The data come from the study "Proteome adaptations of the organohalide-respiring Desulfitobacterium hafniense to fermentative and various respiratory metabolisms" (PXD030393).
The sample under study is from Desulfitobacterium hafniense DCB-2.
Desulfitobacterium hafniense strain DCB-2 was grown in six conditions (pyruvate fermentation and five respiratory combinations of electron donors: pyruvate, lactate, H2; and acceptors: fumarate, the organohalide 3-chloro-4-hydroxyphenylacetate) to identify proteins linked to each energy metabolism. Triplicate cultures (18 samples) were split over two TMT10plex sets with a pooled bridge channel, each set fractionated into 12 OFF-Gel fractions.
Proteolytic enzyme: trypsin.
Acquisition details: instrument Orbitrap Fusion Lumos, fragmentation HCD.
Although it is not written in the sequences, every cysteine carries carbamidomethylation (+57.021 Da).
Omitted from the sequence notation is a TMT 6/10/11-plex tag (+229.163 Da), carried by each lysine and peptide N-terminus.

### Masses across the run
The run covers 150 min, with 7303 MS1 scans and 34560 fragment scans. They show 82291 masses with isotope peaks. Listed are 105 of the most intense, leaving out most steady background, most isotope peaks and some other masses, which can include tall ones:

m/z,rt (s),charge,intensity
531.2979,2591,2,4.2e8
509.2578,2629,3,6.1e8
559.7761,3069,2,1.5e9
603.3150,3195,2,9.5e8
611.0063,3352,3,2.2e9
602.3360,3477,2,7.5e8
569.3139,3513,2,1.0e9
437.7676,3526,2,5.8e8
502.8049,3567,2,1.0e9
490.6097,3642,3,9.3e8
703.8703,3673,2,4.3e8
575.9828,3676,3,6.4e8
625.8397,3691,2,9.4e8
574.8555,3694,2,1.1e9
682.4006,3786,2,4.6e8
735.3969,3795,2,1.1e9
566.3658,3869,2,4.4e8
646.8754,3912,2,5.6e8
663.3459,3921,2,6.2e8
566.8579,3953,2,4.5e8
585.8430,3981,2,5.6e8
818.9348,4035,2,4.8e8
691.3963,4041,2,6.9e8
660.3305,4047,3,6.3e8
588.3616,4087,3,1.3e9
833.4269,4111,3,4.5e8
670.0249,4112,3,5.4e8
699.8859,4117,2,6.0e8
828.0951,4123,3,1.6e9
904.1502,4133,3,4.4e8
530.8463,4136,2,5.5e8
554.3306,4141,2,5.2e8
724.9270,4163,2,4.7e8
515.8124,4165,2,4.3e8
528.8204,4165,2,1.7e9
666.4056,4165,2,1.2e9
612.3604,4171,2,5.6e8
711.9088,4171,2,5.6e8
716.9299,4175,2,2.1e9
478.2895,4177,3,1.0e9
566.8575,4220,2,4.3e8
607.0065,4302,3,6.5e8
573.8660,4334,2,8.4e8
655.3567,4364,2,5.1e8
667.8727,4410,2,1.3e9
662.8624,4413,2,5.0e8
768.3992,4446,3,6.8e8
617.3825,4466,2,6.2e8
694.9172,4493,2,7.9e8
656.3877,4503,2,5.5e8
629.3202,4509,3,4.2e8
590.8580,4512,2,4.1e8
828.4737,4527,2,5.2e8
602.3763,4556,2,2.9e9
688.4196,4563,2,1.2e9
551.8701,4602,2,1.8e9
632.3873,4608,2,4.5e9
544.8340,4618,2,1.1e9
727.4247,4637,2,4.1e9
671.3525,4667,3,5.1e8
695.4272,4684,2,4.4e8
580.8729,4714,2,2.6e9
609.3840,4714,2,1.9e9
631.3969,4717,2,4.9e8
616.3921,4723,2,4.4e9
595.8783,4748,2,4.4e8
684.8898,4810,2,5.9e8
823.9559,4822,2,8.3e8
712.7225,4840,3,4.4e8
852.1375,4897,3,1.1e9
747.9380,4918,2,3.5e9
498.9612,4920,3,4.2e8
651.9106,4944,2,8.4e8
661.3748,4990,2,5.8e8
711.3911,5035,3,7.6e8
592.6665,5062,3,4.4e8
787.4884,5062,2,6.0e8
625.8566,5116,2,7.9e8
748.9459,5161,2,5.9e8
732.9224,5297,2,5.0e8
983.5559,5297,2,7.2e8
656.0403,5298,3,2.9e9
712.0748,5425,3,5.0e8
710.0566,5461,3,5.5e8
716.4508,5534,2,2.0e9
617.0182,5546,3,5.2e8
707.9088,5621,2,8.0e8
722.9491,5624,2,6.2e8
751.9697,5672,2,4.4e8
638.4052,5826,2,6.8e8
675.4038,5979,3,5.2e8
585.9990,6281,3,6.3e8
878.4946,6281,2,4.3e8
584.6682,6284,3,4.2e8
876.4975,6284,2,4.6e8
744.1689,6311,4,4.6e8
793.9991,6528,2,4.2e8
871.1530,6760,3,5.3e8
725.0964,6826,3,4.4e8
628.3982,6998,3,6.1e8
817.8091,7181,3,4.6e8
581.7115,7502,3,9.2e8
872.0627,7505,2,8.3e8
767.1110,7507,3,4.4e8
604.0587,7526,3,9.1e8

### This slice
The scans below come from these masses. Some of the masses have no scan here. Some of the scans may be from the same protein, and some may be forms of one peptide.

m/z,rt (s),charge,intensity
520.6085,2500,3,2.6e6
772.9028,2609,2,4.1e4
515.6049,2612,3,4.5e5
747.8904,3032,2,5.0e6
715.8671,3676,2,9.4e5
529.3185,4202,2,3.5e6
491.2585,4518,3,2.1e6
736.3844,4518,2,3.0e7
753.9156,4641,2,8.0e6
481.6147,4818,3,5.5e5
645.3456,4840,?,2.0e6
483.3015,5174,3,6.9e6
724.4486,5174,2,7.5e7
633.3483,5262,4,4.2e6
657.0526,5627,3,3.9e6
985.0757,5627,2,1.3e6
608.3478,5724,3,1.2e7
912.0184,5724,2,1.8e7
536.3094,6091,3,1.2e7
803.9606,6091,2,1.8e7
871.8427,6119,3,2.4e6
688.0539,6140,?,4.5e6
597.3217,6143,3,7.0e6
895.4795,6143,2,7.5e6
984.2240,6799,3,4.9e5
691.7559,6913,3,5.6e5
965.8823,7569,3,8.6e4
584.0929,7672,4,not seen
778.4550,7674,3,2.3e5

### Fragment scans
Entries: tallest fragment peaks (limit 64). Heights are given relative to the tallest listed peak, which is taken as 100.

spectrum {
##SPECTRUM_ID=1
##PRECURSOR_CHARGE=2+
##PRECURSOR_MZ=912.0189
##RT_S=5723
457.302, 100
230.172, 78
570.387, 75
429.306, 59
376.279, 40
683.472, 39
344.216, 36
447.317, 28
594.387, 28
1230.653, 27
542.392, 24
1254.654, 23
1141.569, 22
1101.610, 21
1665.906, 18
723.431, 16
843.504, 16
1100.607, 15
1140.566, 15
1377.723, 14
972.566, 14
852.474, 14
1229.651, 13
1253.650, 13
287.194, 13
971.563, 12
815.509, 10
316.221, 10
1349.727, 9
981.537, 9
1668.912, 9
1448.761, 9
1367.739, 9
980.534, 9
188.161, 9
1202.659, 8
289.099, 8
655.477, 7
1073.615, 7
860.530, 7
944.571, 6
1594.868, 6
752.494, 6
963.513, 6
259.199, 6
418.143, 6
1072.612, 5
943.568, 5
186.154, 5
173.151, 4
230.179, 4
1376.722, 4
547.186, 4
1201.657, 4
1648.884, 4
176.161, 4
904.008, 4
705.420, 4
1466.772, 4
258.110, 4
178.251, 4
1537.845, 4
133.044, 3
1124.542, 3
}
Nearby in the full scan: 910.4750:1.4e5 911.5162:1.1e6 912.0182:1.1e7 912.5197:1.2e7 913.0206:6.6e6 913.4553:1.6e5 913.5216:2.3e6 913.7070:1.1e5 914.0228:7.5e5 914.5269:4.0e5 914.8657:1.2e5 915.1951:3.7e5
Ion assignments: 376.279 is y1 +K; 447.317 is y2 +A; 594.387 is y3 +F; 723.431 is y4 +E; 852.474 is y5 +E; 980.534 is y6 +Q; 1140.566 is y7 +C; 1253.650 is y8 +L; 287.194 is b1 +G; 344.216 is b2 +G; 457.302 is b3 +L; 570.387 is b4 +I; 683.472 is b5 +L; 843.504 is b6 +C; 971.563 is b7 +Q; 1100.607 is b8 +E; 1229.651 is b9 +E; 1376.722 is b10 +F; 705.420 is y4-H2O; 963.513 is y6-NH3; 259.199 is a1; 316.221 is a2; 429.306 is a3; 542.392 is a4; 655.477 is a5; 815.509 is a6; 943.568 is a7; 1072.612 is a8; 1201.657 is a9; 258.110 is int(QE); 289.099 is int(CQ); 418.143 is int(CQE); 547.186 is int(CQEE); 133.044 is immonium C(cam); 230.172 is intact tag; 972.566 is b7 iso1; 981.537 is y6 iso1
Possible peptides:
* GGLILCQEEFAK (confidence 99%)
Source protein: Serine hydroxymethyltransferase (glyA, B8FZ69)

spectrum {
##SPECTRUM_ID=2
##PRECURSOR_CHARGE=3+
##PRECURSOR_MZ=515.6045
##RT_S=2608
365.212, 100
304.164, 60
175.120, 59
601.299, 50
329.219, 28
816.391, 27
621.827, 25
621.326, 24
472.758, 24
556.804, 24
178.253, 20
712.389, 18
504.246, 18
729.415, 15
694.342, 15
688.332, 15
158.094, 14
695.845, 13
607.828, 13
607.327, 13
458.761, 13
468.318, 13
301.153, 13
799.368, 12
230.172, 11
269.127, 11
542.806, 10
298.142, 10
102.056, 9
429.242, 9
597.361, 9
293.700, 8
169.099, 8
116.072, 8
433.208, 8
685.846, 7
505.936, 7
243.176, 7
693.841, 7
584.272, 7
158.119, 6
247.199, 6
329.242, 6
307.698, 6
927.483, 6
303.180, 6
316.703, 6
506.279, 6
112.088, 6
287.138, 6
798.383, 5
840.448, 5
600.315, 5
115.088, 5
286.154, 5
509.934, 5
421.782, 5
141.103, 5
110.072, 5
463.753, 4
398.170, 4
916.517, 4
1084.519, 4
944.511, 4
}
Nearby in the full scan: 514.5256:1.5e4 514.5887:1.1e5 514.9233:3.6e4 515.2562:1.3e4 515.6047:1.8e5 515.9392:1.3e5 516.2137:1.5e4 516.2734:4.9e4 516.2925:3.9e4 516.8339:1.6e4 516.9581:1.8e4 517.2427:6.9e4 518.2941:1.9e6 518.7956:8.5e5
Ion assignments: 175.120 is y1 +R; 304.164 is y2 +Q(deam); 433.208 is y3 +E; 504.246 is y4 +A; 601.299 is y5 +P; 301.153 is y5 2+; 688.332 is y6 +S; 816.391 is y7 +Q; 329.242 is b1 +V; 243.176 is b2 2+ +R; 307.698 is b3 2+ +E; 729.415 is b4 +D; 365.212 is b4 2+; 429.242 is b5 2+ +Q; 944.511 is b6 +S; 472.758 is b6 2+; 556.804 is b8 2+ +PA; 621.326 is b9 2+ +E; 685.846 is b10 2+ +Q(deam); 158.094 is y1-NH3; 286.154 is y2-H2O; 287.138 is y2-NH3; 584.272 is y5-NH3; 798.383 is y7-H2O; 799.368 is y7-NH3; 468.318 is b2-NH3; 597.361 is b3-NH3; 712.389 is b4-NH3; 840.448 is b5-NH3; 927.483 is b6-NH3; 463.753 is b6-H2O 2+; 916.517 is a6; 509.934 is prec-NH3 3+; 141.103 is int(PA-CO); 169.099 is int(PA); 298.142 is int(PAE); 102.056 is immonium E; 112.088 is immonium R-NH3; 230.172 is intact tag; 621.827 is b9 2+ iso1
Possible peptides:
* VREDQSPAEQ(deam)R (confidence 99%)
Source protein: Hydroxypyruvate isomerase (Dhaf_1174, B8G117)

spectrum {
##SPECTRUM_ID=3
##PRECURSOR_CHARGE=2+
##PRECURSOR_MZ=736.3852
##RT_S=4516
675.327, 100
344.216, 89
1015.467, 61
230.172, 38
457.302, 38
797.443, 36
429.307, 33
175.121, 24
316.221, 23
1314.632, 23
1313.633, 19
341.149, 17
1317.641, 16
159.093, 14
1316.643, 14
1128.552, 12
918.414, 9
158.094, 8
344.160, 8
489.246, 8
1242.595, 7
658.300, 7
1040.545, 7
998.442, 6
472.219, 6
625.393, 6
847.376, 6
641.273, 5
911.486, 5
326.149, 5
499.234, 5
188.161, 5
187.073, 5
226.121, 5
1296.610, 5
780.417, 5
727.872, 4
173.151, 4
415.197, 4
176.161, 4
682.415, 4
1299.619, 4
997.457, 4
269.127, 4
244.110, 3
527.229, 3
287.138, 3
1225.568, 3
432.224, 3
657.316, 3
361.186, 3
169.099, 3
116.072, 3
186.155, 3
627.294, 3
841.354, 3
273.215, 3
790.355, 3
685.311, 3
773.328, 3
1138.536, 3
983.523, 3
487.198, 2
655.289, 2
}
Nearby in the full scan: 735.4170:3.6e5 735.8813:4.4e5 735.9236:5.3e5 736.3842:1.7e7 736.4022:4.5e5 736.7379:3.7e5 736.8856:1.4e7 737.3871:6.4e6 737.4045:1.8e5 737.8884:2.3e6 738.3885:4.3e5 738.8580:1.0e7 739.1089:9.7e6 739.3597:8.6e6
Ion assignments: 175.121 is y1 +R; 361.186 is y3 +GE; 432.224 is y4 +A; 489.246 is y5 +G; 675.327 is y6 +W; 790.355 is y7 +D; 847.376 is y8 +G; 918.414 is y9 +A; 1015.467 is y10 +P; 1128.552 is y11 +L; 344.216 is b1 +N; 457.302 is b2 +L; 625.393 is b4 +PA; 682.415 is b5 +G; 797.443 is b6 +D; 983.523 is b7 +W; 1040.545 is b8 +G; 158.094 is y1-NH3; 287.138 is y2-NH3; 344.160 is y3-NH3; 415.197 is y4-NH3; 472.219 is y5-NH3; 657.316 is y6-H2O; 658.300 is y6-NH3; 773.328 is y7-NH3; 997.457 is y10-H2O; 998.442 is y10-NH3; 499.234 is y10-H2O 2+; 780.417 is b6-NH3; 316.221 is a1; 429.307 is a2; 727.872 is prec-NH3 2+; 169.099 is int(PA); 187.073 is int(GE); 226.121 is int(PAG); 244.110 is int(WG); 341.149 is int(PAGD); 527.229 is int(PAGDW); 159.093 is immonium W; 230.172 is intact tag
Possible peptides:
* NLPAGDWGAGER (confidence 99%)
Source protein: Hydroxypyruvate isomerase (Dhaf_1174, B8G117)

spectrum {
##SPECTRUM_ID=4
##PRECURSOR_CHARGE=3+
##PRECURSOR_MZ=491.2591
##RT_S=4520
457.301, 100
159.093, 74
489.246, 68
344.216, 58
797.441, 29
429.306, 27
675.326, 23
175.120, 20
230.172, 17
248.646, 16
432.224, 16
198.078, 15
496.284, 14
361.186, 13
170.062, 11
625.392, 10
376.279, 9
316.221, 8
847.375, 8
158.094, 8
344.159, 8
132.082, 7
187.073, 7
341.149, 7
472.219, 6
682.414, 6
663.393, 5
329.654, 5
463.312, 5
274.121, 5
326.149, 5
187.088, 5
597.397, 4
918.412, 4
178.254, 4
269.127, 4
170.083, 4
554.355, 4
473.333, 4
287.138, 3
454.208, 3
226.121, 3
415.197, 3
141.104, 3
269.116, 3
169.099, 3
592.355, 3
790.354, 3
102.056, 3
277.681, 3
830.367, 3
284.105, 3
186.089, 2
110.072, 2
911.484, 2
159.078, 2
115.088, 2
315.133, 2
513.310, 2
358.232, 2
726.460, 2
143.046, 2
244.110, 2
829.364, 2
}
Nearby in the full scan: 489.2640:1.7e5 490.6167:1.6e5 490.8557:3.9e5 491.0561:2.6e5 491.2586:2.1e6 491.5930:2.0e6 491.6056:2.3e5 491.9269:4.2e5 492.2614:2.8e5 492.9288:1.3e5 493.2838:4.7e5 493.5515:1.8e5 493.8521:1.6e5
The same neutral mass as scan 3, at another charge and at about the same time. Shared peaks include that scan's y1, y3, y4, y5, y6, y7, y8 and y9.
Ion assignments: 175.120 is y1 +R; 361.186 is y3 +GE; 432.224 is y4 +A; 489.246 is y5 +G; 675.326 is y6 +W; 790.354 is y7 +D; 847.375 is y8 +G; 918.412 is y9 +A; 344.216 is b1 +N; 457.301 is b2 +L; 554.355 is b3 +P; 625.392 is b4 +A; 682.414 is b5 +G; 797.441 is b6 +D; 158.094 is y1-NH3; 287.138 is y2-NH3; 344.159 is y3-NH3; 415.197 is y4-NH3; 472.219 is y5-NH3; 329.654 is y6-NH3 2+; 829.364 is y8-H2O; 316.221 is a1; 429.306 is a2; 597.397 is a4; 141.104 is int(PA-CO); 159.078 is int(GE-CO); 169.099 is int(PA); 186.089 is int(GAG); 187.073 is int(GE); 226.121 is int(PAG); 244.110 is int(WG); 315.133 is int(GAGE); 341.149 is int(PAGD); 102.056 is immonium E; 159.093 is immonium W; 230.172 is intact tag
Possible peptides:
* NLPAGDWGAGER (confidence 99%)
Source protein: Hydroxypyruvate isomerase (Dhaf_1174, B8G117)

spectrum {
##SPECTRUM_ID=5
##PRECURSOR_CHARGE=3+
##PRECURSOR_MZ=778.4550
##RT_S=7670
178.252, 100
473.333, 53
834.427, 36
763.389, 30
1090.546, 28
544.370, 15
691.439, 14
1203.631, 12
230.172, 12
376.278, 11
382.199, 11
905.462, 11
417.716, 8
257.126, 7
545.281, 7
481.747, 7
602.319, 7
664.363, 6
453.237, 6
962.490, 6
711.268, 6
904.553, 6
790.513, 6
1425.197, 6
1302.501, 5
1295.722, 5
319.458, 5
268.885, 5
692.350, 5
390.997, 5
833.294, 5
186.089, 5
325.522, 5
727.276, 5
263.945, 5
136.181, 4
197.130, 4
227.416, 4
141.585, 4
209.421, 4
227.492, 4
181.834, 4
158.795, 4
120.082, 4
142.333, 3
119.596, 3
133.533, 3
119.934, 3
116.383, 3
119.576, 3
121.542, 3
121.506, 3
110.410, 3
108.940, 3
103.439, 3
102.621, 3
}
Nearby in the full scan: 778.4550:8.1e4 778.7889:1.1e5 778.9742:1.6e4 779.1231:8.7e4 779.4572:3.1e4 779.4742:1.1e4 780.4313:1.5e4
Ion assignments: 376.278 is y1 +K; 473.333 is y2 +P; 544.370 is y3 +A; 691.439 is y4 +F; 790.513 is y5 +V; 904.553 is y6 +N; 545.281 is b3 +EGE; 692.350 is b4 +F; 763.389 is b5 +A; 834.427 is b6 +A; 905.462 is b7 +A; 962.490 is b8 +G; 1090.546 is b9 +Q; 1203.631 is b10 +L; 186.089 is int(GQ); 257.126 is int(AGQ); 120.082 is immonium F; 230.172 is intact tag
Possible peptides:
* EGEFAAAGQLLLNVFAPK (confidence 99%)
Source protein: Efflux transporter, RND family, MFP subunit (Dhaf_4678, B8FXS4)

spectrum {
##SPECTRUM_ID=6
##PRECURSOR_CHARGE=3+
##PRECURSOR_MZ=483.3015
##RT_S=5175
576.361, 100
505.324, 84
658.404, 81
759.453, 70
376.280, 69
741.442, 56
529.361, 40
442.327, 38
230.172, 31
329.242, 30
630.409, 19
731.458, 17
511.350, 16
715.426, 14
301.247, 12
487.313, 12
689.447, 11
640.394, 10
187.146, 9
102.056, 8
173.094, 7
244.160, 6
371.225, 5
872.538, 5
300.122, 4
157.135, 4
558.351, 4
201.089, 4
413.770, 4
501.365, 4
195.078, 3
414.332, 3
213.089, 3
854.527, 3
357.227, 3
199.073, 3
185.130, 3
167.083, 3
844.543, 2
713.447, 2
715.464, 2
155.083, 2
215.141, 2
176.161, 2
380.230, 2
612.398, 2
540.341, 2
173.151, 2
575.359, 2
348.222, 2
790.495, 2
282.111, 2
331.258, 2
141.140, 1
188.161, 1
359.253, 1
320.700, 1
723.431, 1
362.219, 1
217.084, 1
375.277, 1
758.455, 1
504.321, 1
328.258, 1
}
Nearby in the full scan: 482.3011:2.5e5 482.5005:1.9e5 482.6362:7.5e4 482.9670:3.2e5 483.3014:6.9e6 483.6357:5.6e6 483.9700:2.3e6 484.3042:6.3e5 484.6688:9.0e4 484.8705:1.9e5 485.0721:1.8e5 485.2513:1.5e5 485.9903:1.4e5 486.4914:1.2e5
Ion assignments: 376.280 is y1 +K; 505.324 is y2 +E; 576.361 is y3 +A; 689.447 is y4 +L; 790.495 is y5 +T; 329.242 is b1 +V; 442.327 is b2 +L; 529.361 is b3 +S; 658.404 is b4 +E; 759.453 is b5 +T; 872.538 is b6 +L; 359.253 is y1-NH3; 487.313 is y2-H2O; 244.160 is y2-H2O 2+; 558.351 is y3-H2O; 511.350 is b3-H2O; 640.394 is b4-H2O; 741.442 is b5-H2O; 854.527 is b6-H2O; 301.247 is a1; 414.332 is a2; 501.365 is a3; 630.409 is a4; 731.458 is a5; 844.543 is a6; 157.135 is int(LA-CO); 173.094 is int(AE-CO); 185.130 is int(LA); 187.146 is int(TL-CO); 199.073 is int(SE-H2O); 201.089 is int(AE); 215.141 is int(TL); 217.084 is int(SE); 102.056 is immonium E; 230.172 is intact tag
Possible peptides:
* VLSETLAEK (confidence 99%)
Source protein: Serine hydroxymethyltransferase (glyA, B8FZ69)

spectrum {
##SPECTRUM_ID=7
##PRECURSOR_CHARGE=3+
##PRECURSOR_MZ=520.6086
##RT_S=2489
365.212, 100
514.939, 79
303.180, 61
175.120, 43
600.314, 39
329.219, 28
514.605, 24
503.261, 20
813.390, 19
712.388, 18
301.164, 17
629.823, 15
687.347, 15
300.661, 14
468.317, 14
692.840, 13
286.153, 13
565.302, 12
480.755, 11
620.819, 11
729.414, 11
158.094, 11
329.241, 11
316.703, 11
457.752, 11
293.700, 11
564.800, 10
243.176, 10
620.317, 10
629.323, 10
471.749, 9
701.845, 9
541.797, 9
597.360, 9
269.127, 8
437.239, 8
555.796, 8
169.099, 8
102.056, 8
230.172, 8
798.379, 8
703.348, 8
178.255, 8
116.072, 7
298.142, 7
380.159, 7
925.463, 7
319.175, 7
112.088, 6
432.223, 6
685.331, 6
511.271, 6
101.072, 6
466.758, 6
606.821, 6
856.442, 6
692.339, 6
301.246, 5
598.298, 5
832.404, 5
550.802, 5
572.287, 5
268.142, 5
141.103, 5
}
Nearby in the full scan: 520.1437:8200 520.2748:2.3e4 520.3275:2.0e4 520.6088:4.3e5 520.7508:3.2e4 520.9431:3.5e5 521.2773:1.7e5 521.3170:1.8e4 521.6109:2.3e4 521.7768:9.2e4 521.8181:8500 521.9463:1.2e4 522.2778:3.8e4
Ion assignments: no assignments
Possible peptides: no confident match

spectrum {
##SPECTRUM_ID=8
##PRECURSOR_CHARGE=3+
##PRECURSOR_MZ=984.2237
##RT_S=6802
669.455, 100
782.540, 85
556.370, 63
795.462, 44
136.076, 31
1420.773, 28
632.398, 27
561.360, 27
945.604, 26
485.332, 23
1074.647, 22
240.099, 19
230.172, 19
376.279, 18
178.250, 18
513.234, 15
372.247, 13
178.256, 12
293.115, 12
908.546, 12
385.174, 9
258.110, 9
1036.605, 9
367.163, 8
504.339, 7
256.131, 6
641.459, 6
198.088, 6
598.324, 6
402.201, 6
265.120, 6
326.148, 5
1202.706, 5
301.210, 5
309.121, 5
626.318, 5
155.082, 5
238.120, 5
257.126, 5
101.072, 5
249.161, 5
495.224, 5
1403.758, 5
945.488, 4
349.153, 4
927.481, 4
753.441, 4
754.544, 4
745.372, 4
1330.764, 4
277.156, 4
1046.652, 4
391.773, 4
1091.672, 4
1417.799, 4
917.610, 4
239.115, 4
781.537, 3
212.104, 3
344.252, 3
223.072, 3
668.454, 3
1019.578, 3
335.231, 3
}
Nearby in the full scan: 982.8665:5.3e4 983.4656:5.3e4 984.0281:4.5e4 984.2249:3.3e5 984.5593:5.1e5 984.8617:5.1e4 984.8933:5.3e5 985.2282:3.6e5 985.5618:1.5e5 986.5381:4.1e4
Ion assignments: 376.279 is y1 +K; 504.339 is y2 +Q; 561.360 is y3 +G; 632.398 is y4 +A; 795.462 is y5 +Y; 908.546 is y6 +I; 1036.605 is y7 +Q; 1420.773 is y11; 301.210 is b1 +A; 372.247 is b2 +A; 485.332 is b3 +L; 556.370 is b4 +A; 669.455 is b5 +L; 782.540 is b6 +L; 945.604 is b7 +Y; 1074.647 is b8 +E; 1202.706 is b9 +Q; 1330.764 is b10 +Q; 1417.799 is b11 +S; 1019.578 is y7-NH3; 1403.758 is y11-NH3; 344.252 is a2; 641.459 is a5; 754.544 is a6; 917.610 is a7; 1046.652 is a8; 155.082 is int(PG); 238.120 is int(PGT-H2O); 240.099 is int(EQ-H2O); 249.161 is int(LY-CO); 256.131 is int(PGT); 257.126 is int(QQ); 258.110 is int(EQ); 265.120 is int(YE-CO); 277.156 is int(LY); 293.115 is int(YE); 385.174 is int(PGTE); 513.234 is int(PGTEQ); 626.318 is int(PGTEQI); 101.072 is immonium Q; 136.076 is immonium Y; 230.172 is intact tag
Possible peptides:
* AALALLYEQQSLPGTEQIYAGQK (confidence 99%)
Source protein: Efflux transporter, RND family, MFP subunit (Dhaf_4678, B8FXS4)

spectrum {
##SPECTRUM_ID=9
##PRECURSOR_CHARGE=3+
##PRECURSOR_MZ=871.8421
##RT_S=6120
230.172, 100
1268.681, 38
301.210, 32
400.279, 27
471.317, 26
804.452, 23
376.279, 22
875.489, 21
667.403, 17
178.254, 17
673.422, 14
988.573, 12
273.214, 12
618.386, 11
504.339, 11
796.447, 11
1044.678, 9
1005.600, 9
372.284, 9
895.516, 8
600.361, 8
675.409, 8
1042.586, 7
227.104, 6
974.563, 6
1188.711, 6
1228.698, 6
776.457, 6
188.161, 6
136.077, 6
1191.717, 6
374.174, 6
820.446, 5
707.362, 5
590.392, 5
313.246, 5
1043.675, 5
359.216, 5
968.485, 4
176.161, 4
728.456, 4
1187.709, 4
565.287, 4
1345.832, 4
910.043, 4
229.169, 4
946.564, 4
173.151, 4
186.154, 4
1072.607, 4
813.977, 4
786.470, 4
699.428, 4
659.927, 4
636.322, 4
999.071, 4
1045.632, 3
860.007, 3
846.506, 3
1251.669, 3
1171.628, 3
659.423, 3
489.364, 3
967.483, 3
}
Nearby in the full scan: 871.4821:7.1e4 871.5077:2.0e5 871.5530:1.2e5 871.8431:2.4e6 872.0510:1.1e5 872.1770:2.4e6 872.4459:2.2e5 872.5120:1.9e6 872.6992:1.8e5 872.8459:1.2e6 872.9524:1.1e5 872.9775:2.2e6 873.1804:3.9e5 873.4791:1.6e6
Ion assignments: 376.279 is y1 +K; 504.339 is y2 +Q; 667.403 is y3 +Y; 796.447 is y4 +E; 895.516 is y5 +V; 1042.586 is y6 +F; 1171.628 is y7 +E; 1268.681 is y8 +P; 301.210 is b1 +A; 400.279 is b2 +V; 471.317 is b3 +A; 618.386 is b4 +F; 675.409 is b5 +G; 804.452 is b6 +E; 875.489 is b7 +A; 988.573 is b8 +L; 1345.832 is b9 +K; 673.422 is b9 2+; 786.470 is b11 2+ +PE; 860.007 is b12 2+ +F; 273.214 is a1; 372.284 is a2; 590.392 is a4; 776.457 is a6; 227.104 is int(PE); 374.174 is int(PEF); 136.077 is immonium Y; 230.172 is intact tag
Possible peptides:
* AVAFGEALKPEFVEYQK (confidence 99%)
Source protein: Serine hydroxymethyltransferase (glyA, B8FZ69)

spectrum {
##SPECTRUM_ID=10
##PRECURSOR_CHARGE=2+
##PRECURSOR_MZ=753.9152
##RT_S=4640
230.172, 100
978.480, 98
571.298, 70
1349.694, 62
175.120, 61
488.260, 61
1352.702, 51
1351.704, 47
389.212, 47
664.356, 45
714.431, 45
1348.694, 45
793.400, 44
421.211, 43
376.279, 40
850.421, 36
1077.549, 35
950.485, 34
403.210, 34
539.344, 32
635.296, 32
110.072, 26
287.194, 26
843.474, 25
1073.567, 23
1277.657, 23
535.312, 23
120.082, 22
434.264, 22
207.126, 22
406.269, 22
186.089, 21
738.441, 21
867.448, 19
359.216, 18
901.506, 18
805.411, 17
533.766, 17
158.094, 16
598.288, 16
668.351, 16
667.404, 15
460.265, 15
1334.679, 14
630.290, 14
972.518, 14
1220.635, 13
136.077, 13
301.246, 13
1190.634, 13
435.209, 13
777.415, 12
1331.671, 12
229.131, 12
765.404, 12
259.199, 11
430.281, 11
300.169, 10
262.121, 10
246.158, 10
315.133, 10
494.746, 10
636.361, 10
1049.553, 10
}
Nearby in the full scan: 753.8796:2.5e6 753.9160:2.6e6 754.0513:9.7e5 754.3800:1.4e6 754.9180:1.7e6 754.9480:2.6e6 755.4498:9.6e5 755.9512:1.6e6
Ion assignments: 175.120 is y1 +R; 246.158 is y2 +A; 430.281 is y4 +LA; 714.431 is y7 +GQV; 843.474 is y8 +E; 972.518 is y9 +E; 1073.567 is y10 +T; 1220.635 is y11 +F; 287.194 is b1 +G; 434.264 is b2 +F; 535.312 is b3 +T; 664.356 is b4 +E; 793.400 is b5 +E; 850.421 is b6 +G; 978.480 is b7 +Q; 1077.549 is b8 +V; 1190.634 is b9 +L; 158.094 is y1-NH3; 229.131 is y2-NH3; 300.169 is y3-NH3; 259.199 is a1; 406.269 is a2; 636.361 is a4; 765.404 is a5; 950.485 is a7; 1049.553 is a8; 315.133 is int(EGQ); 120.082 is immonium F; 230.172 is intact tag
Possible peptides:
* GFTEEGQVLAAR (confidence 99%)
Source protein: Efflux transporter, RND family, MFP subunit (Dhaf_4678, B8FXS4)

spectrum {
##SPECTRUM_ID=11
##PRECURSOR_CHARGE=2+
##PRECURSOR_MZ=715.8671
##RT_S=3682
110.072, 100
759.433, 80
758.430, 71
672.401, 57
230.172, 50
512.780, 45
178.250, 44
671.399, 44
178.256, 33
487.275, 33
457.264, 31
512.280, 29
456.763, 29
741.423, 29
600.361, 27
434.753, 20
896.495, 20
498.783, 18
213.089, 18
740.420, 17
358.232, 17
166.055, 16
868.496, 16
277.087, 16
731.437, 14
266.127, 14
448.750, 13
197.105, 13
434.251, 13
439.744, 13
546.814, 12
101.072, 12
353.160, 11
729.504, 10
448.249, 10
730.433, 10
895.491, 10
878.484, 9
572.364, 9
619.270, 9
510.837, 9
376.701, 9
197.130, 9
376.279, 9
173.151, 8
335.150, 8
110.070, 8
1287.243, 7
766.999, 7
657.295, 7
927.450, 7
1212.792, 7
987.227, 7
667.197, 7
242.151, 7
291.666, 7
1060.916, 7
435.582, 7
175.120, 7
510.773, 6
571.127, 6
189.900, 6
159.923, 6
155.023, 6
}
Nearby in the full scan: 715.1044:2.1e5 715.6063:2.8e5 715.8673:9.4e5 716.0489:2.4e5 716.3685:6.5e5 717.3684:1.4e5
Ion assignments: 166.055 is y1 +M(ox); 358.232 is b1 +Q; 487.275 is b2 +E; 600.361 is b3 +L; 671.399 is b4 +A; 758.430 is b5 +S; 895.491 is b6 +H; 448.249 is b6 2+; 512.280 is b7 2+ +Q; 277.087 is y2-H2O; 740.420 is b5-H2O; 572.364 is a3; 730.433 is a5; 335.150 is int(SHQ-H2O); 353.160 is int(SHQ); 101.072 is immonium Q; 110.072 is immonium H; 230.172 is intact tag
Possible peptides:
* QELASHQLEM(ox) (confidence 99%)
Source protein: Hydroxypyruvate isomerase (Dhaf_1174, B8G117)

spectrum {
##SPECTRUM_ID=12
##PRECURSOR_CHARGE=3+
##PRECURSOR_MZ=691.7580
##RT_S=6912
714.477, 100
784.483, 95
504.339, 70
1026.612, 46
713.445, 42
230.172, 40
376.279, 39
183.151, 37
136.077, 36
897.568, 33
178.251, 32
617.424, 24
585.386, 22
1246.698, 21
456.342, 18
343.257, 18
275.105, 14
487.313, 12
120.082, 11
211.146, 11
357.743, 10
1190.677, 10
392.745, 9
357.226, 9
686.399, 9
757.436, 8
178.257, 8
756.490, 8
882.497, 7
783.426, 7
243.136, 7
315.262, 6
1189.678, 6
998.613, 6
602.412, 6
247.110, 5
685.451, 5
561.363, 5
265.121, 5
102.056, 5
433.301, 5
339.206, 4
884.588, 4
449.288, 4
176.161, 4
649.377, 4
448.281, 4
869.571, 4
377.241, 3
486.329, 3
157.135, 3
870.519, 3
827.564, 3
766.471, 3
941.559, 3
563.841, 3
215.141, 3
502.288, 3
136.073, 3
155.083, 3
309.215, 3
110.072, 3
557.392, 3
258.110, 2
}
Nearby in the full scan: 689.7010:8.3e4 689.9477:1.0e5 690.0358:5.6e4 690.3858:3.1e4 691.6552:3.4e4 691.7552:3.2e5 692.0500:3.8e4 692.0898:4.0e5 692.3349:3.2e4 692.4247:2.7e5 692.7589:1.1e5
Ion assignments: 376.279 is y1 +K; 504.339 is y2 +Q; 617.424 is y3 +I; 309.215 is y3 2+; 714.477 is y4 +P; 357.743 is y4 2+; 827.564 is y5 +I; 884.588 is y6 +G; 343.257 is b1 +I; 456.342 is b2 +I; 585.386 is b3 +E; 713.445 is b4 +Q; 784.483 is b5 +A; 897.568 is b6 +I; 1026.612 is b7 +E; 1189.678 is b8 +Y; 1246.698 is b9 +G; 486.329 is y2-H2O; 487.313 is y2-NH3; 766.471 is b5-H2O; 315.262 is a1; 557.392 is a3; 685.451 is a4; 756.490 is a5; 869.571 is a6; 998.613 is a7; 183.151 is int(IP-CO); 211.146 is int(IP); 215.141 is int(IE-CO); 243.136 is int(IE); 258.110 is int(EQ); 339.206 is int(PIQ); 102.056 is immonium E; 136.077 is immonium Y; 230.172 is intact tag
Possible peptides:
* IIEQAIEYGIPIQK (confidence 99%)
Source protein: FlhB domain-containing protein (Dhaf_3034, B8FZZ6)

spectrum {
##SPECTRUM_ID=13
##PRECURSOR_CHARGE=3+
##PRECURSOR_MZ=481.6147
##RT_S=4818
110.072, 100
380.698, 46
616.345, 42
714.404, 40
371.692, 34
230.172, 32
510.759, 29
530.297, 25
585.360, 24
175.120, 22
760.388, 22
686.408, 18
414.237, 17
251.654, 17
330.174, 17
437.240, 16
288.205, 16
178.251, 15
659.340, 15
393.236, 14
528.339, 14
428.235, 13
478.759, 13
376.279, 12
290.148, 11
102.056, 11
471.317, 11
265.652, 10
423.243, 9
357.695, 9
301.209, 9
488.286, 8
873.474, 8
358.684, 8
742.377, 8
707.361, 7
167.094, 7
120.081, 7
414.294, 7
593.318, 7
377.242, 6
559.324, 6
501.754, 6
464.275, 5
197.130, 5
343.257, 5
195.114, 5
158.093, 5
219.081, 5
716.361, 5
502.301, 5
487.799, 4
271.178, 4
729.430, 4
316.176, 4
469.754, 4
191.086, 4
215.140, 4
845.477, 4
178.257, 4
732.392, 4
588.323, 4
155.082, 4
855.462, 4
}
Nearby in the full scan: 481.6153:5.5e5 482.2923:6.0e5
Ion assignments: 175.120 is y1 +R; 288.205 is y2 +L; 488.286 is y4 +AE; 559.324 is y5 +A; 616.345 is y6 +G; 729.430 is y7 +I; 301.209 is b1 +A; 414.294 is b2 +L; 471.317 is b3 +G; 528.339 is b4 +G; 585.360 is b5 +G; 714.404 is b6 +E; 158.093 is y1-NH3; 271.178 is y2-NH3; 686.408 is a6; 102.056 is immonium E; 230.172 is intact tag
Possible peptides:
* ALGGGEIGAAELR (confidence 99%)
Source protein: Radical SAM domain protein (Dhaf_1926, B8FR51)

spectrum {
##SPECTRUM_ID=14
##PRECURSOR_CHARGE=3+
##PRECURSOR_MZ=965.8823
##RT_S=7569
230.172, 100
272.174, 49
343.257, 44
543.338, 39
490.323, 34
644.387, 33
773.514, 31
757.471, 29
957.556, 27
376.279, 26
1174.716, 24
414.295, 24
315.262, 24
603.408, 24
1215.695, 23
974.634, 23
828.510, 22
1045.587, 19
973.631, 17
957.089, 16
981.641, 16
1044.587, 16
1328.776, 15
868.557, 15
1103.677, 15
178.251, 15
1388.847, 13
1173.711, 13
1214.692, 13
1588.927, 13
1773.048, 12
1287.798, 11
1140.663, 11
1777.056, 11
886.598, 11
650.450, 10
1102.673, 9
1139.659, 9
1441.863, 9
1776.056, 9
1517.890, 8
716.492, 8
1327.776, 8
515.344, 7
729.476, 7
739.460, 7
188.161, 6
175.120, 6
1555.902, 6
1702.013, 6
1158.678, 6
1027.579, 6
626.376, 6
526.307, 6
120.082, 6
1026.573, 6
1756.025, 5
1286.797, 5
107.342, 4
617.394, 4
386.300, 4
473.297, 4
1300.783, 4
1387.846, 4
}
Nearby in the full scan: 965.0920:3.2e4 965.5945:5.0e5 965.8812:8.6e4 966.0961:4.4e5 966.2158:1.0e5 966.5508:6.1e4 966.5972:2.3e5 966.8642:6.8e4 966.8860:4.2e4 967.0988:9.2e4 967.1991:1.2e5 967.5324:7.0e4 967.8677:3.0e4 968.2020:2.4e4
Ion assignments: 175.120 is y1 +R; 272.174 is y2 +P; 343.257 is b1 +L; 650.450 is b4 +PPL; 868.557 is b6 +FA; 981.641 is b7 +I; 315.262 is a1; 120.082 is immonium F; 230.172 is intact tag
Possible peptides:
* LPPLFAIPTTAGTGSEATLAAVISDPR (confidence 60%)
Source protein: Iron-containing alcohol dehydrogenase (Dhaf_2180, B8FSK3), if the peptide is right
Another precursor seems to contribute: LAETLAESLGLLNK, 2+, precursor 965.59. Ions: 376.279 is y1; 414.295 is b2; 490.323 is y2; 543.338 is b3; 603.408 is y3; 644.387 is b4; 716.492 is y4; 757.471 is b5; 773.514 is y5; 828.510 is b6; 886.598 is y6; 957.556 is b7; 973.631 is y7; 1044.587 is b8; 1102.673 is y8; 1173.711 is y9; 1214.692 is b10; 1286.797 is y10; 1327.776 is b11; 1387.846 is y11

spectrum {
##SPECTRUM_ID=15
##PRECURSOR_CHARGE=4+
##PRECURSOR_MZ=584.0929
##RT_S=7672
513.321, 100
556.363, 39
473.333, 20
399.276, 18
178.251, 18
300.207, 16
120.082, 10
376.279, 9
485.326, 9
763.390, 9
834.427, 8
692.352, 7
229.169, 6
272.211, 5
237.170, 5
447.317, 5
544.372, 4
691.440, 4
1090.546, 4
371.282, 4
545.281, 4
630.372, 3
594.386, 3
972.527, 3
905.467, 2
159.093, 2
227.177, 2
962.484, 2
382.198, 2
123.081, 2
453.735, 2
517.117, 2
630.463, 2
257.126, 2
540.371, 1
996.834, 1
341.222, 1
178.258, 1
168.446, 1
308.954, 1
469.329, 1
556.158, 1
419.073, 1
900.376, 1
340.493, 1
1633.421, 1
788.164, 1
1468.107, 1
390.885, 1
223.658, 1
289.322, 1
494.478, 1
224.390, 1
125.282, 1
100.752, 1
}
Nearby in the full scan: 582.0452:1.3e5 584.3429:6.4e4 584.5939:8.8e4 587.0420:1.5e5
The same neutral mass as scan 5, in a different charge state and at about the same time. Shared peaks include that scan's b6, b7, b8, b9, y1, y2, y3 and y4.
Ion assignments: 376.279 is y1 +K; 473.333 is y2 +P; 237.170 is y2 2+; 544.372 is y3 +A; 691.440 is y4 +F; 545.281 is b3 +EGE; 692.352 is b4 +F; 763.390 is b5 +A; 834.427 is b6 +A; 905.467 is b7 +A; 962.484 is b8 +G; 1090.546 is b9 +Q; 257.126 is int(AGQ); 341.222 is int(LLN); 120.082 is immonium F
Possible peptides:
* EGEFAAAGQLLLNVFAPK (confidence 99%)
Source protein: Efflux transporter, RND family, MFP subunit (Dhaf_4678, B8FXS4)

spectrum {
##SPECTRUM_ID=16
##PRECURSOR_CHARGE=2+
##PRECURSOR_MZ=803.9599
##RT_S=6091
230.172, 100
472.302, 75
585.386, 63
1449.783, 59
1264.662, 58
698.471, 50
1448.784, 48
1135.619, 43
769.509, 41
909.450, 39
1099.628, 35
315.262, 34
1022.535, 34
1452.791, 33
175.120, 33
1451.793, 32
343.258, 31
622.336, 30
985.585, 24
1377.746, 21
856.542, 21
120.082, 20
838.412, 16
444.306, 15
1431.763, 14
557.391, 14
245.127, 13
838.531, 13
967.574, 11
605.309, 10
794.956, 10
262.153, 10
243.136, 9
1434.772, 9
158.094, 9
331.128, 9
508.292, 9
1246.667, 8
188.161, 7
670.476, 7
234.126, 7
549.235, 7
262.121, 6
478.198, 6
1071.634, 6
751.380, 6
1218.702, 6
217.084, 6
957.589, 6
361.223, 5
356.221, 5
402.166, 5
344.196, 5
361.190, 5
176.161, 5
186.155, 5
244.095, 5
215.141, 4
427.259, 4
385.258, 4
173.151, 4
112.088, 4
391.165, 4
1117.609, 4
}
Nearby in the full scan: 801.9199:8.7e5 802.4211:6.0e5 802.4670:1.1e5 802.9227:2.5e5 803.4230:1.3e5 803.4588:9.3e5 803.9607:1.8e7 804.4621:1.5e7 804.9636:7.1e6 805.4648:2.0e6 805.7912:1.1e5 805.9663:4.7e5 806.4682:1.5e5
Ion assignments: 175.120 is y1 +R; 262.153 is y2 +S; 361.223 is y3 +V; 508.292 is y4 +F; 622.336 is y5 +N; 751.380 is y6 +E; 838.412 is y7 +S; 909.450 is y8 +A; 1022.535 is y9 +I; 1135.619 is y10 +L; 1264.662 is y11 +E; 343.258 is b1 +I; 472.302 is b2 +E; 585.386 is b3 +L; 698.471 is b4 +I; 769.509 is b5 +A; 856.542 is b6 +S; 985.585 is b7 +E; 1099.628 is b8 +N; 158.094 is y1-NH3; 245.127 is y2-NH3; 344.196 is y3-NH3; 605.309 is y5-NH3; 1117.609 is y10-H2O; 838.531 is b6-H2O; 967.574 is b7-H2O; 315.262 is a1; 444.306 is a2; 557.391 is a3; 670.476 is a4; 957.589 is a7; 1071.634 is a8; 794.956 is prec-H2O 2+; 215.141 is int(EL-CO); 217.084 is int(SE); 234.126 is int(NF-CO); 243.136 is int(EL); 244.095 is int(EN); 262.121 is int(NF); 331.128 is int(SEN); 356.221 is int(ELI); 361.190 is int(NFV); 391.165 is int(ENF); 402.166 is int(ASEN); 427.259 is int(ELIA); 478.198 is int(SENF); 112.088 is immonium R-NH3; 120.082 is immonium F; 230.172 is intact tag
Possible peptides:
* IELIASENFVSR (confidence 99%)
Source protein: Serine hydroxymethyltransferase (glyA, B8FZ69)

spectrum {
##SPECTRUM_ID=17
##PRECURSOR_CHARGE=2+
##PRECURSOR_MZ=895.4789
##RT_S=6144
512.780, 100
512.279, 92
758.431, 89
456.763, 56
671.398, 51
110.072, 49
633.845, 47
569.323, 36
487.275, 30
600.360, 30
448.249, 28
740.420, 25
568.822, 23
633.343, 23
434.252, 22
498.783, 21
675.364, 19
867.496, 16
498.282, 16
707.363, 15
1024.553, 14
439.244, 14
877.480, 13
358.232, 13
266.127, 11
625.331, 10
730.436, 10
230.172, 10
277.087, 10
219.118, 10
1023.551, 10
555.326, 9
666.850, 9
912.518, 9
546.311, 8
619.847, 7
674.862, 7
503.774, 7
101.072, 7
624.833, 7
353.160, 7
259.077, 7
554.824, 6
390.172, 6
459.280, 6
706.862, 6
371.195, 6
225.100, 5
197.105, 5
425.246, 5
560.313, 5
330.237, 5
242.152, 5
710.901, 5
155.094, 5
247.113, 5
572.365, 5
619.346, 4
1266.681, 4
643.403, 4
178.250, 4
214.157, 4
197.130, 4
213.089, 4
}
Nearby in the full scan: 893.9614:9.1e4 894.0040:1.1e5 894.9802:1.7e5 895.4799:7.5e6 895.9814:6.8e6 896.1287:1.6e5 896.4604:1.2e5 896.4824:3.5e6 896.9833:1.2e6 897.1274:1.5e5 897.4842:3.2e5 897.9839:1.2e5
Relative to scan 11, the neutral mass is about 359.22 Da heavier. Recurring here: that scan's b1, b2, b3, b4, b5, b6 2+ and b7 2+.
Ion assignments: 358.232 is b1 +Q; 487.275 is b2 +E; 600.360 is b3 +L; 671.398 is b4 +A; 758.431 is b5 +S; 448.249 is b6 2+ +H; 1023.551 is b7 +Q; 512.279 is b7 2+; 568.822 is b8 2+ +L; 633.343 is b9 2+ +E; 706.862 is b10 2+ +M(ox); 740.420 is b5-H2O; 877.480 is b6-H2O; 439.244 is b6-H2O 2+; 560.313 is b8-NH3 2+; 624.833 is b9-NH3 2+; 330.237 is a1; 459.280 is a2; 572.365 is a3; 643.403 is a4; 730.436 is a5; 197.105 is int(SH-CO); 214.157 is int(QL-CO); 219.118 is int(M(ox)V-CO); 225.100 is int(SH); 242.152 is int(QL); 247.113 is int(M(ox)V); 259.077 is int(EM(ox)-H2O); 266.127 is int(HQ); 277.087 is int(EM(ox)); 353.160 is int(SHQ); 371.195 is int(QLE); 390.172 is int(LEM(ox)); 101.072 is immonium Q; 110.072 is immonium H; 230.172 is intact tag; 512.780 is b7 2+ iso1; 625.331 is b9-NH3 2+ iso1
Possible peptides:
* QELASHQLEM(ox)VLF (confidence 99%)
Source protein: Hydroxypyruvate isomerase (Dhaf_1174, B8G117)

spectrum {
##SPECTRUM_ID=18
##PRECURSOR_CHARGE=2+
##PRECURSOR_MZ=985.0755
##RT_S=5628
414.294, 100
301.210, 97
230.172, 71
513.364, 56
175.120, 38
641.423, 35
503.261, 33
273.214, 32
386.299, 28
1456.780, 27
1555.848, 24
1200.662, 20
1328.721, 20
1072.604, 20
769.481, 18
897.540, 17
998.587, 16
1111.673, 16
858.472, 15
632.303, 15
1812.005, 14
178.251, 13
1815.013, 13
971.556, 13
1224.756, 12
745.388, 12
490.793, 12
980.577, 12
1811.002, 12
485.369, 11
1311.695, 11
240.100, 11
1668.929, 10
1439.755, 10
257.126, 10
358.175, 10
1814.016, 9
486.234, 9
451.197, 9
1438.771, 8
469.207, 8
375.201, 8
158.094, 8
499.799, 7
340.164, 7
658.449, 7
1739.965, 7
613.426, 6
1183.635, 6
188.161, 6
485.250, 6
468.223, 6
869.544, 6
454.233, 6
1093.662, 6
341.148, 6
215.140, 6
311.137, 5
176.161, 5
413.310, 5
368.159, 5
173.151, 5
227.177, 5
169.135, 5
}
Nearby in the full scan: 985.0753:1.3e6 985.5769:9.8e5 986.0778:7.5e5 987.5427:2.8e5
Ion assignments: 175.120 is y1 +R; 375.201 is y3 +AE; 503.261 is y4 +Q; 632.303 is y5 +E; 745.388 is y6 +I; 858.472 is y7 +L; 971.556 is y8 +L; 1072.604 is y9 +T; 1200.662 is y10 +Q; 1328.721 is y11 +Q; 1456.780 is y12 +Q; 1555.848 is y13 +V; 1668.929 is y14 +L; 301.210 is b1 +A; 414.294 is b2 +L; 513.364 is b3 +V; 641.423 is b4 +Q; 769.481 is b5 +Q; 897.540 is b6 +Q; 998.587 is b7 +T; 1111.673 is b8 +L; 1224.756 is b9 +L; 158.094 is y1-NH3; 358.175 is y3-NH3; 485.250 is y4-H2O; 486.234 is y4-NH3; 1183.635 is y10-NH3; 1311.695 is y11-NH3; 1438.771 is y12-H2O; 1439.755 is y12-NH3; 980.577 is b7-H2O; 1093.662 is b8-H2O; 273.214 is a1; 386.299 is a2; 485.369 is a3; 613.426 is a4; 869.544 is a6; 215.140 is int(TL); 227.177 is int(LL); 257.126 is int(QQ); 230.172 is intact tag
Possible peptides:
* ALVQQQTLLIEQAER (confidence 99%)
Source protein: Efflux transporter, RND family, MFP subunit (Dhaf_4678, B8FXS4)

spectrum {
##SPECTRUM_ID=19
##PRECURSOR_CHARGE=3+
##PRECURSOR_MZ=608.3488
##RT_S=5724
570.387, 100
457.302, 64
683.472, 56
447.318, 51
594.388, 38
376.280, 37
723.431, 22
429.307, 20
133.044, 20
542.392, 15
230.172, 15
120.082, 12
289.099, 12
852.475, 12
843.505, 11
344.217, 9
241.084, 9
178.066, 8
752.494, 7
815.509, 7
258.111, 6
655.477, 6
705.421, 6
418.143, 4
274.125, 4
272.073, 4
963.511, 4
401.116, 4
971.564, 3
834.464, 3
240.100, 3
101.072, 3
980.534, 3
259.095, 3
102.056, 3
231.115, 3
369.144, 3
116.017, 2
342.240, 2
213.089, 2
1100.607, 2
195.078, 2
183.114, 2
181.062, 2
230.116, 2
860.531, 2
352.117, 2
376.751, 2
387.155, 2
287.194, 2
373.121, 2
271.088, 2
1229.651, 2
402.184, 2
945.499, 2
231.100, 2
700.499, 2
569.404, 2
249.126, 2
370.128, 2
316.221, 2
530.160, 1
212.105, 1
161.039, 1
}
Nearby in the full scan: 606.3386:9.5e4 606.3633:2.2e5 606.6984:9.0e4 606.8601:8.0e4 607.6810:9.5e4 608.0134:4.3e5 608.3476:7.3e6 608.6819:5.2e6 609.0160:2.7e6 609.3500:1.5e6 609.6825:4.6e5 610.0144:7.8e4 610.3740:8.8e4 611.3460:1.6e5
Same neutral mass as scan 1, at another charge and at about the same time. Recurring here: scan 1's b8, b9, y1, y2, y3, y4, y5 and y6.
Ion assignments: 376.280 is y1 +K; 447.318 is y2 +A; 594.388 is y3 +F; 723.431 is y4 +E; 852.475 is y5 +E; 980.534 is y6 +Q; 287.194 is b1 +G; 344.217 is b2 +G; 457.302 is b3 +L; 570.387 is b4 +I; 683.472 is b5 +L; 843.505 is b6 +C; 971.564 is b7 +Q; 1100.607 is b8 +E; 1229.651 is b9 +E; 705.421 is y4-H2O; 834.464 is y5-H2O; 963.511 is y6-NH3; 316.221 is a2; 429.307 is a3; 542.392 is a4; 655.477 is a5; 815.509 is a6; 230.116 is int(QE-CO); 231.100 is int(EE-CO); 240.100 is int(QE-H2O); 241.084 is int(EE-H2O); 258.111 is int(QE); 259.095 is int(EE); 274.125 is int(LC); 289.099 is int(CQ); 369.144 is int(QEE-H2O); 387.155 is int(QEE); 402.184 is int(LCQ); 418.143 is int(CQE); 101.072 is immonium Q; 102.056 is immonium E; 120.082 is immonium F; 133.044 is immonium C(cam); 230.172 is intact tag
Possible peptides:
* GGLILCQEEFAK (confidence 99%)
Source protein: Serine hydroxymethyltransferase (glyA, B8FZ69)

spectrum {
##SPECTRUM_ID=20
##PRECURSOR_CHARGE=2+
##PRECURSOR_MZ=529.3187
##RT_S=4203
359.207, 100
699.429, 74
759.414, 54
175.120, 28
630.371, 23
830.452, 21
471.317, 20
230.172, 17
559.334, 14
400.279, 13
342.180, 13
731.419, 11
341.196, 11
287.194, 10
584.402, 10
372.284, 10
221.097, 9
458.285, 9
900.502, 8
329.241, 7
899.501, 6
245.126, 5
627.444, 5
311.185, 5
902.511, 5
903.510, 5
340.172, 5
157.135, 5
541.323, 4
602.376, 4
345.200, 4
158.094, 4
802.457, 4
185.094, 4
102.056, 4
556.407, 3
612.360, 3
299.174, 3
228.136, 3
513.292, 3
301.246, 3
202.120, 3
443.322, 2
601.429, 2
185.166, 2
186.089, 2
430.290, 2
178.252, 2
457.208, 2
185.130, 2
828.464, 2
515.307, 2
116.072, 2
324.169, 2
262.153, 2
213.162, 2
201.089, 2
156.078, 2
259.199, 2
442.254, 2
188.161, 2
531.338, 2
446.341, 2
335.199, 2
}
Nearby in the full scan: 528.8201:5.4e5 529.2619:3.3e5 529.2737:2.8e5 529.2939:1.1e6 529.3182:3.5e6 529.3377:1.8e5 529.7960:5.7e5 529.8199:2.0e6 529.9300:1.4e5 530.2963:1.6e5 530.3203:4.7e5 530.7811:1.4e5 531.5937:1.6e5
Ion assignments: 175.120 is y1 +R; 262.153 is y2 +S; 359.207 is y3 +P; 287.194 is b1 +G; 400.279 is b2 +I; 471.317 is b3 +A; 584.402 is b4 +L; 699.429 is b5 +D; 158.094 is y1-NH3; 245.126 is y2-NH3; 341.196 is y3-H2O; 342.180 is y3-NH3; 457.208 is y4-NH3; 259.199 is a1; 372.284 is a2; 443.322 is a3; 556.407 is a4; 157.135 is int(IA-CO); 185.094 is int(PS); 185.130 is int(IA); 230.172 is intact tag
Possible peptides:
* GIALDPSR (confidence 99%)
Source protein: Hydroxypyruvate isomerase (Dhaf_1174, B8G117)

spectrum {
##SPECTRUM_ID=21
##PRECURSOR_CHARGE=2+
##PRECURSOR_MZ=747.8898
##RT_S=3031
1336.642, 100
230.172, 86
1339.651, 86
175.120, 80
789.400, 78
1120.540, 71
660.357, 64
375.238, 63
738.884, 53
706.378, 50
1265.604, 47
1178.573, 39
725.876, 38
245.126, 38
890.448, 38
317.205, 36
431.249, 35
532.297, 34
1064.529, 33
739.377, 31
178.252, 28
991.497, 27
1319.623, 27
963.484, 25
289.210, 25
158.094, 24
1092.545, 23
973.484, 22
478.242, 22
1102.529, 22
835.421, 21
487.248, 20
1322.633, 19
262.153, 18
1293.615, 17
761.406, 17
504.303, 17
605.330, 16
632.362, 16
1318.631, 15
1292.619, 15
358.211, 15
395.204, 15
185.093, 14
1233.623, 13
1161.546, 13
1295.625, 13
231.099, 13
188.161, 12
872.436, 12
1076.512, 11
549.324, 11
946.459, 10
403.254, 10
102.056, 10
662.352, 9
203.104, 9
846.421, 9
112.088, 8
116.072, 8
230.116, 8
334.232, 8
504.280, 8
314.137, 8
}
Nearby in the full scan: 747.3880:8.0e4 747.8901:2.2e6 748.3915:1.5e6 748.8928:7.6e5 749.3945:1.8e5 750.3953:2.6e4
Ion assignments: 175.120 is y1 +R; 262.153 is y2 +S; 375.238 is y3 +L; 504.280 is y4 +E; 605.330 is y5 +T; 706.378 is y6 +T; 835.421 is y7 +E; 963.484 is y8 +Q; 1064.529 is y9 +T; 1178.573 is y10 +N; 317.205 is b1 +S; 431.249 is b2 +N; 532.297 is b3 +T; 660.357 is b4 +Q; 789.400 is b5 +E; 890.448 is b6 +T; 991.497 is b7 +T; 1120.540 is b8 +E; 1233.623 is b9 +L; 158.094 is y1-NH3; 245.126 is y2-NH3; 358.211 is y3-NH3; 946.459 is y8-NH3; 1161.546 is y10-NH3; 872.436 is b6-H2O; 973.484 is b7-H2O; 1102.529 is b8-H2O; 289.210 is a1; 403.254 is a2; 504.303 is a3; 632.362 is a4; 761.406 is a5; 1092.545 is a8; 738.884 is prec-H2O 2+; 739.377 is prec-NH3 2+; 185.093 is int(TT-H2O); 203.104 is int(TT); 230.116 is int(TQ); 231.099 is int(ET); 102.056 is immonium E; 112.088 is immonium R-NH3; 230.172 is intact tag
Possible peptides:
* SNTQETTELSR (confidence 99%)
Source protein: Iron-containing alcohol dehydrogenase (Dhaf_2180, B8FSK3)

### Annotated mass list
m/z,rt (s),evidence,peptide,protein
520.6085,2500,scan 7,unassigned,-
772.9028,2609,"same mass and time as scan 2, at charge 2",VREDQSPAEQ(deam)R,Hydroxypyruvate isomerase (B8G117)
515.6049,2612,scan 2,VREDQSPAEQ(deam)R,Hydroxypyruvate isomerase (B8G117)
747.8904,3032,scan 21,SNTQETTELSR,Iron-containing alcohol dehydrogenase (B8FSK3)
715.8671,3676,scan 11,QELASHQLEM(ox),Hydroxypyruvate isomerase (B8G117)
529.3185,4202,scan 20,GIALDPSR,Hydroxypyruvate isomerase (B8G117)
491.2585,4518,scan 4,NLPAGDWGAGER,Hydroxypyruvate isomerase (B8G117)
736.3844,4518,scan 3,NLPAGDWGAGER,Hydroxypyruvate isomerase (B8G117)
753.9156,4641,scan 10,GFTEEGQVLAAR,"Efflux transporter, RND family, MFP subunit (B8FXS4)"
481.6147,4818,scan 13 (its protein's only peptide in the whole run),ALGGGEIGAAELR,Radical SAM domain protein (B8FR51) (rests on one peptide)
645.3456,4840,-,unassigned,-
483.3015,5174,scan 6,VLSETLAEK,glyA
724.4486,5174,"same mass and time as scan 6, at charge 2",VLSETLAEK,glyA
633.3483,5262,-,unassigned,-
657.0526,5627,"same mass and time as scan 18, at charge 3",ALVQQQTLLIEQAER,"Efflux transporter, RND family, MFP subunit (B8FXS4)"
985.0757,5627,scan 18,ALVQQQTLLIEQAER,"Efflux transporter, RND family, MFP subunit (B8FXS4)"
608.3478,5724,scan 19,GGLILCQEEFAK,glyA
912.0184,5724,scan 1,GGLILCQEEFAK,glyA
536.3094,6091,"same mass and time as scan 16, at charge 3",IELIASENFVSR,glyA
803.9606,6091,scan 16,IELIASENFVSR,glyA
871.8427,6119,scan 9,AVAFGEALKPEFVEYQK,glyA
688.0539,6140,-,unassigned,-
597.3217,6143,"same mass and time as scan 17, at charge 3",QELASHQLEM(ox)VLF,Hydroxypyruvate isomerase (B8G117)
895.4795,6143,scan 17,QELASHQLEM(ox)VLF,Hydroxypyruvate isomerase (B8G117)
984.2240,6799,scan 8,AALALLYEQQSLPGTEQIYAGQK,"Efflux transporter, RND family, MFP subunit (B8FXS4)"
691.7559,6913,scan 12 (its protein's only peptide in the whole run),IIEQAIEYGIPIQK,FlhB domain-containing protein (B8FZZ6) (rests on one peptide)
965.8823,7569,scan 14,LPPLFAIPTTAGTGSEATLAAVISDPR (uncertain),"Iron-containing alcohol dehydrogenase (B8FSK3), if the peptide is right"
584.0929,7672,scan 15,EGEFAAAGQLLLNVFAPK,"Efflux transporter, RND family, MFP subunit (B8FXS4)"
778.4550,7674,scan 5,EGEFAAAGQLLLNVFAPK,"Efflux transporter, RND family, MFP subunit (B8FXS4)"

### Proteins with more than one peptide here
- Scans 1, 6, 9, 16 and 19: 4 peptides of Serine hydroxymethyltransferase (glyA, B8FZ69). These scans cover residues 30-41, 237-248, 271-287 and 295-303 of its 417 residues.
- Scans 2, 3, 4, 11, 17 and 20: 5 peptides of Hydroxypyruvate isomerase (Dhaf_1174, B8G117). These scans cover residues 51-83 and 113-123 of its 262 residues.
- Scans 5, 8, 10, 15 and 18: 4 peptides of Efflux transporter, RND family, MFP subunit (Dhaf_4678, B8FXS4). These scans cover residues 74-85, 150-164, 209-231 and 265-282 of its 442 residues.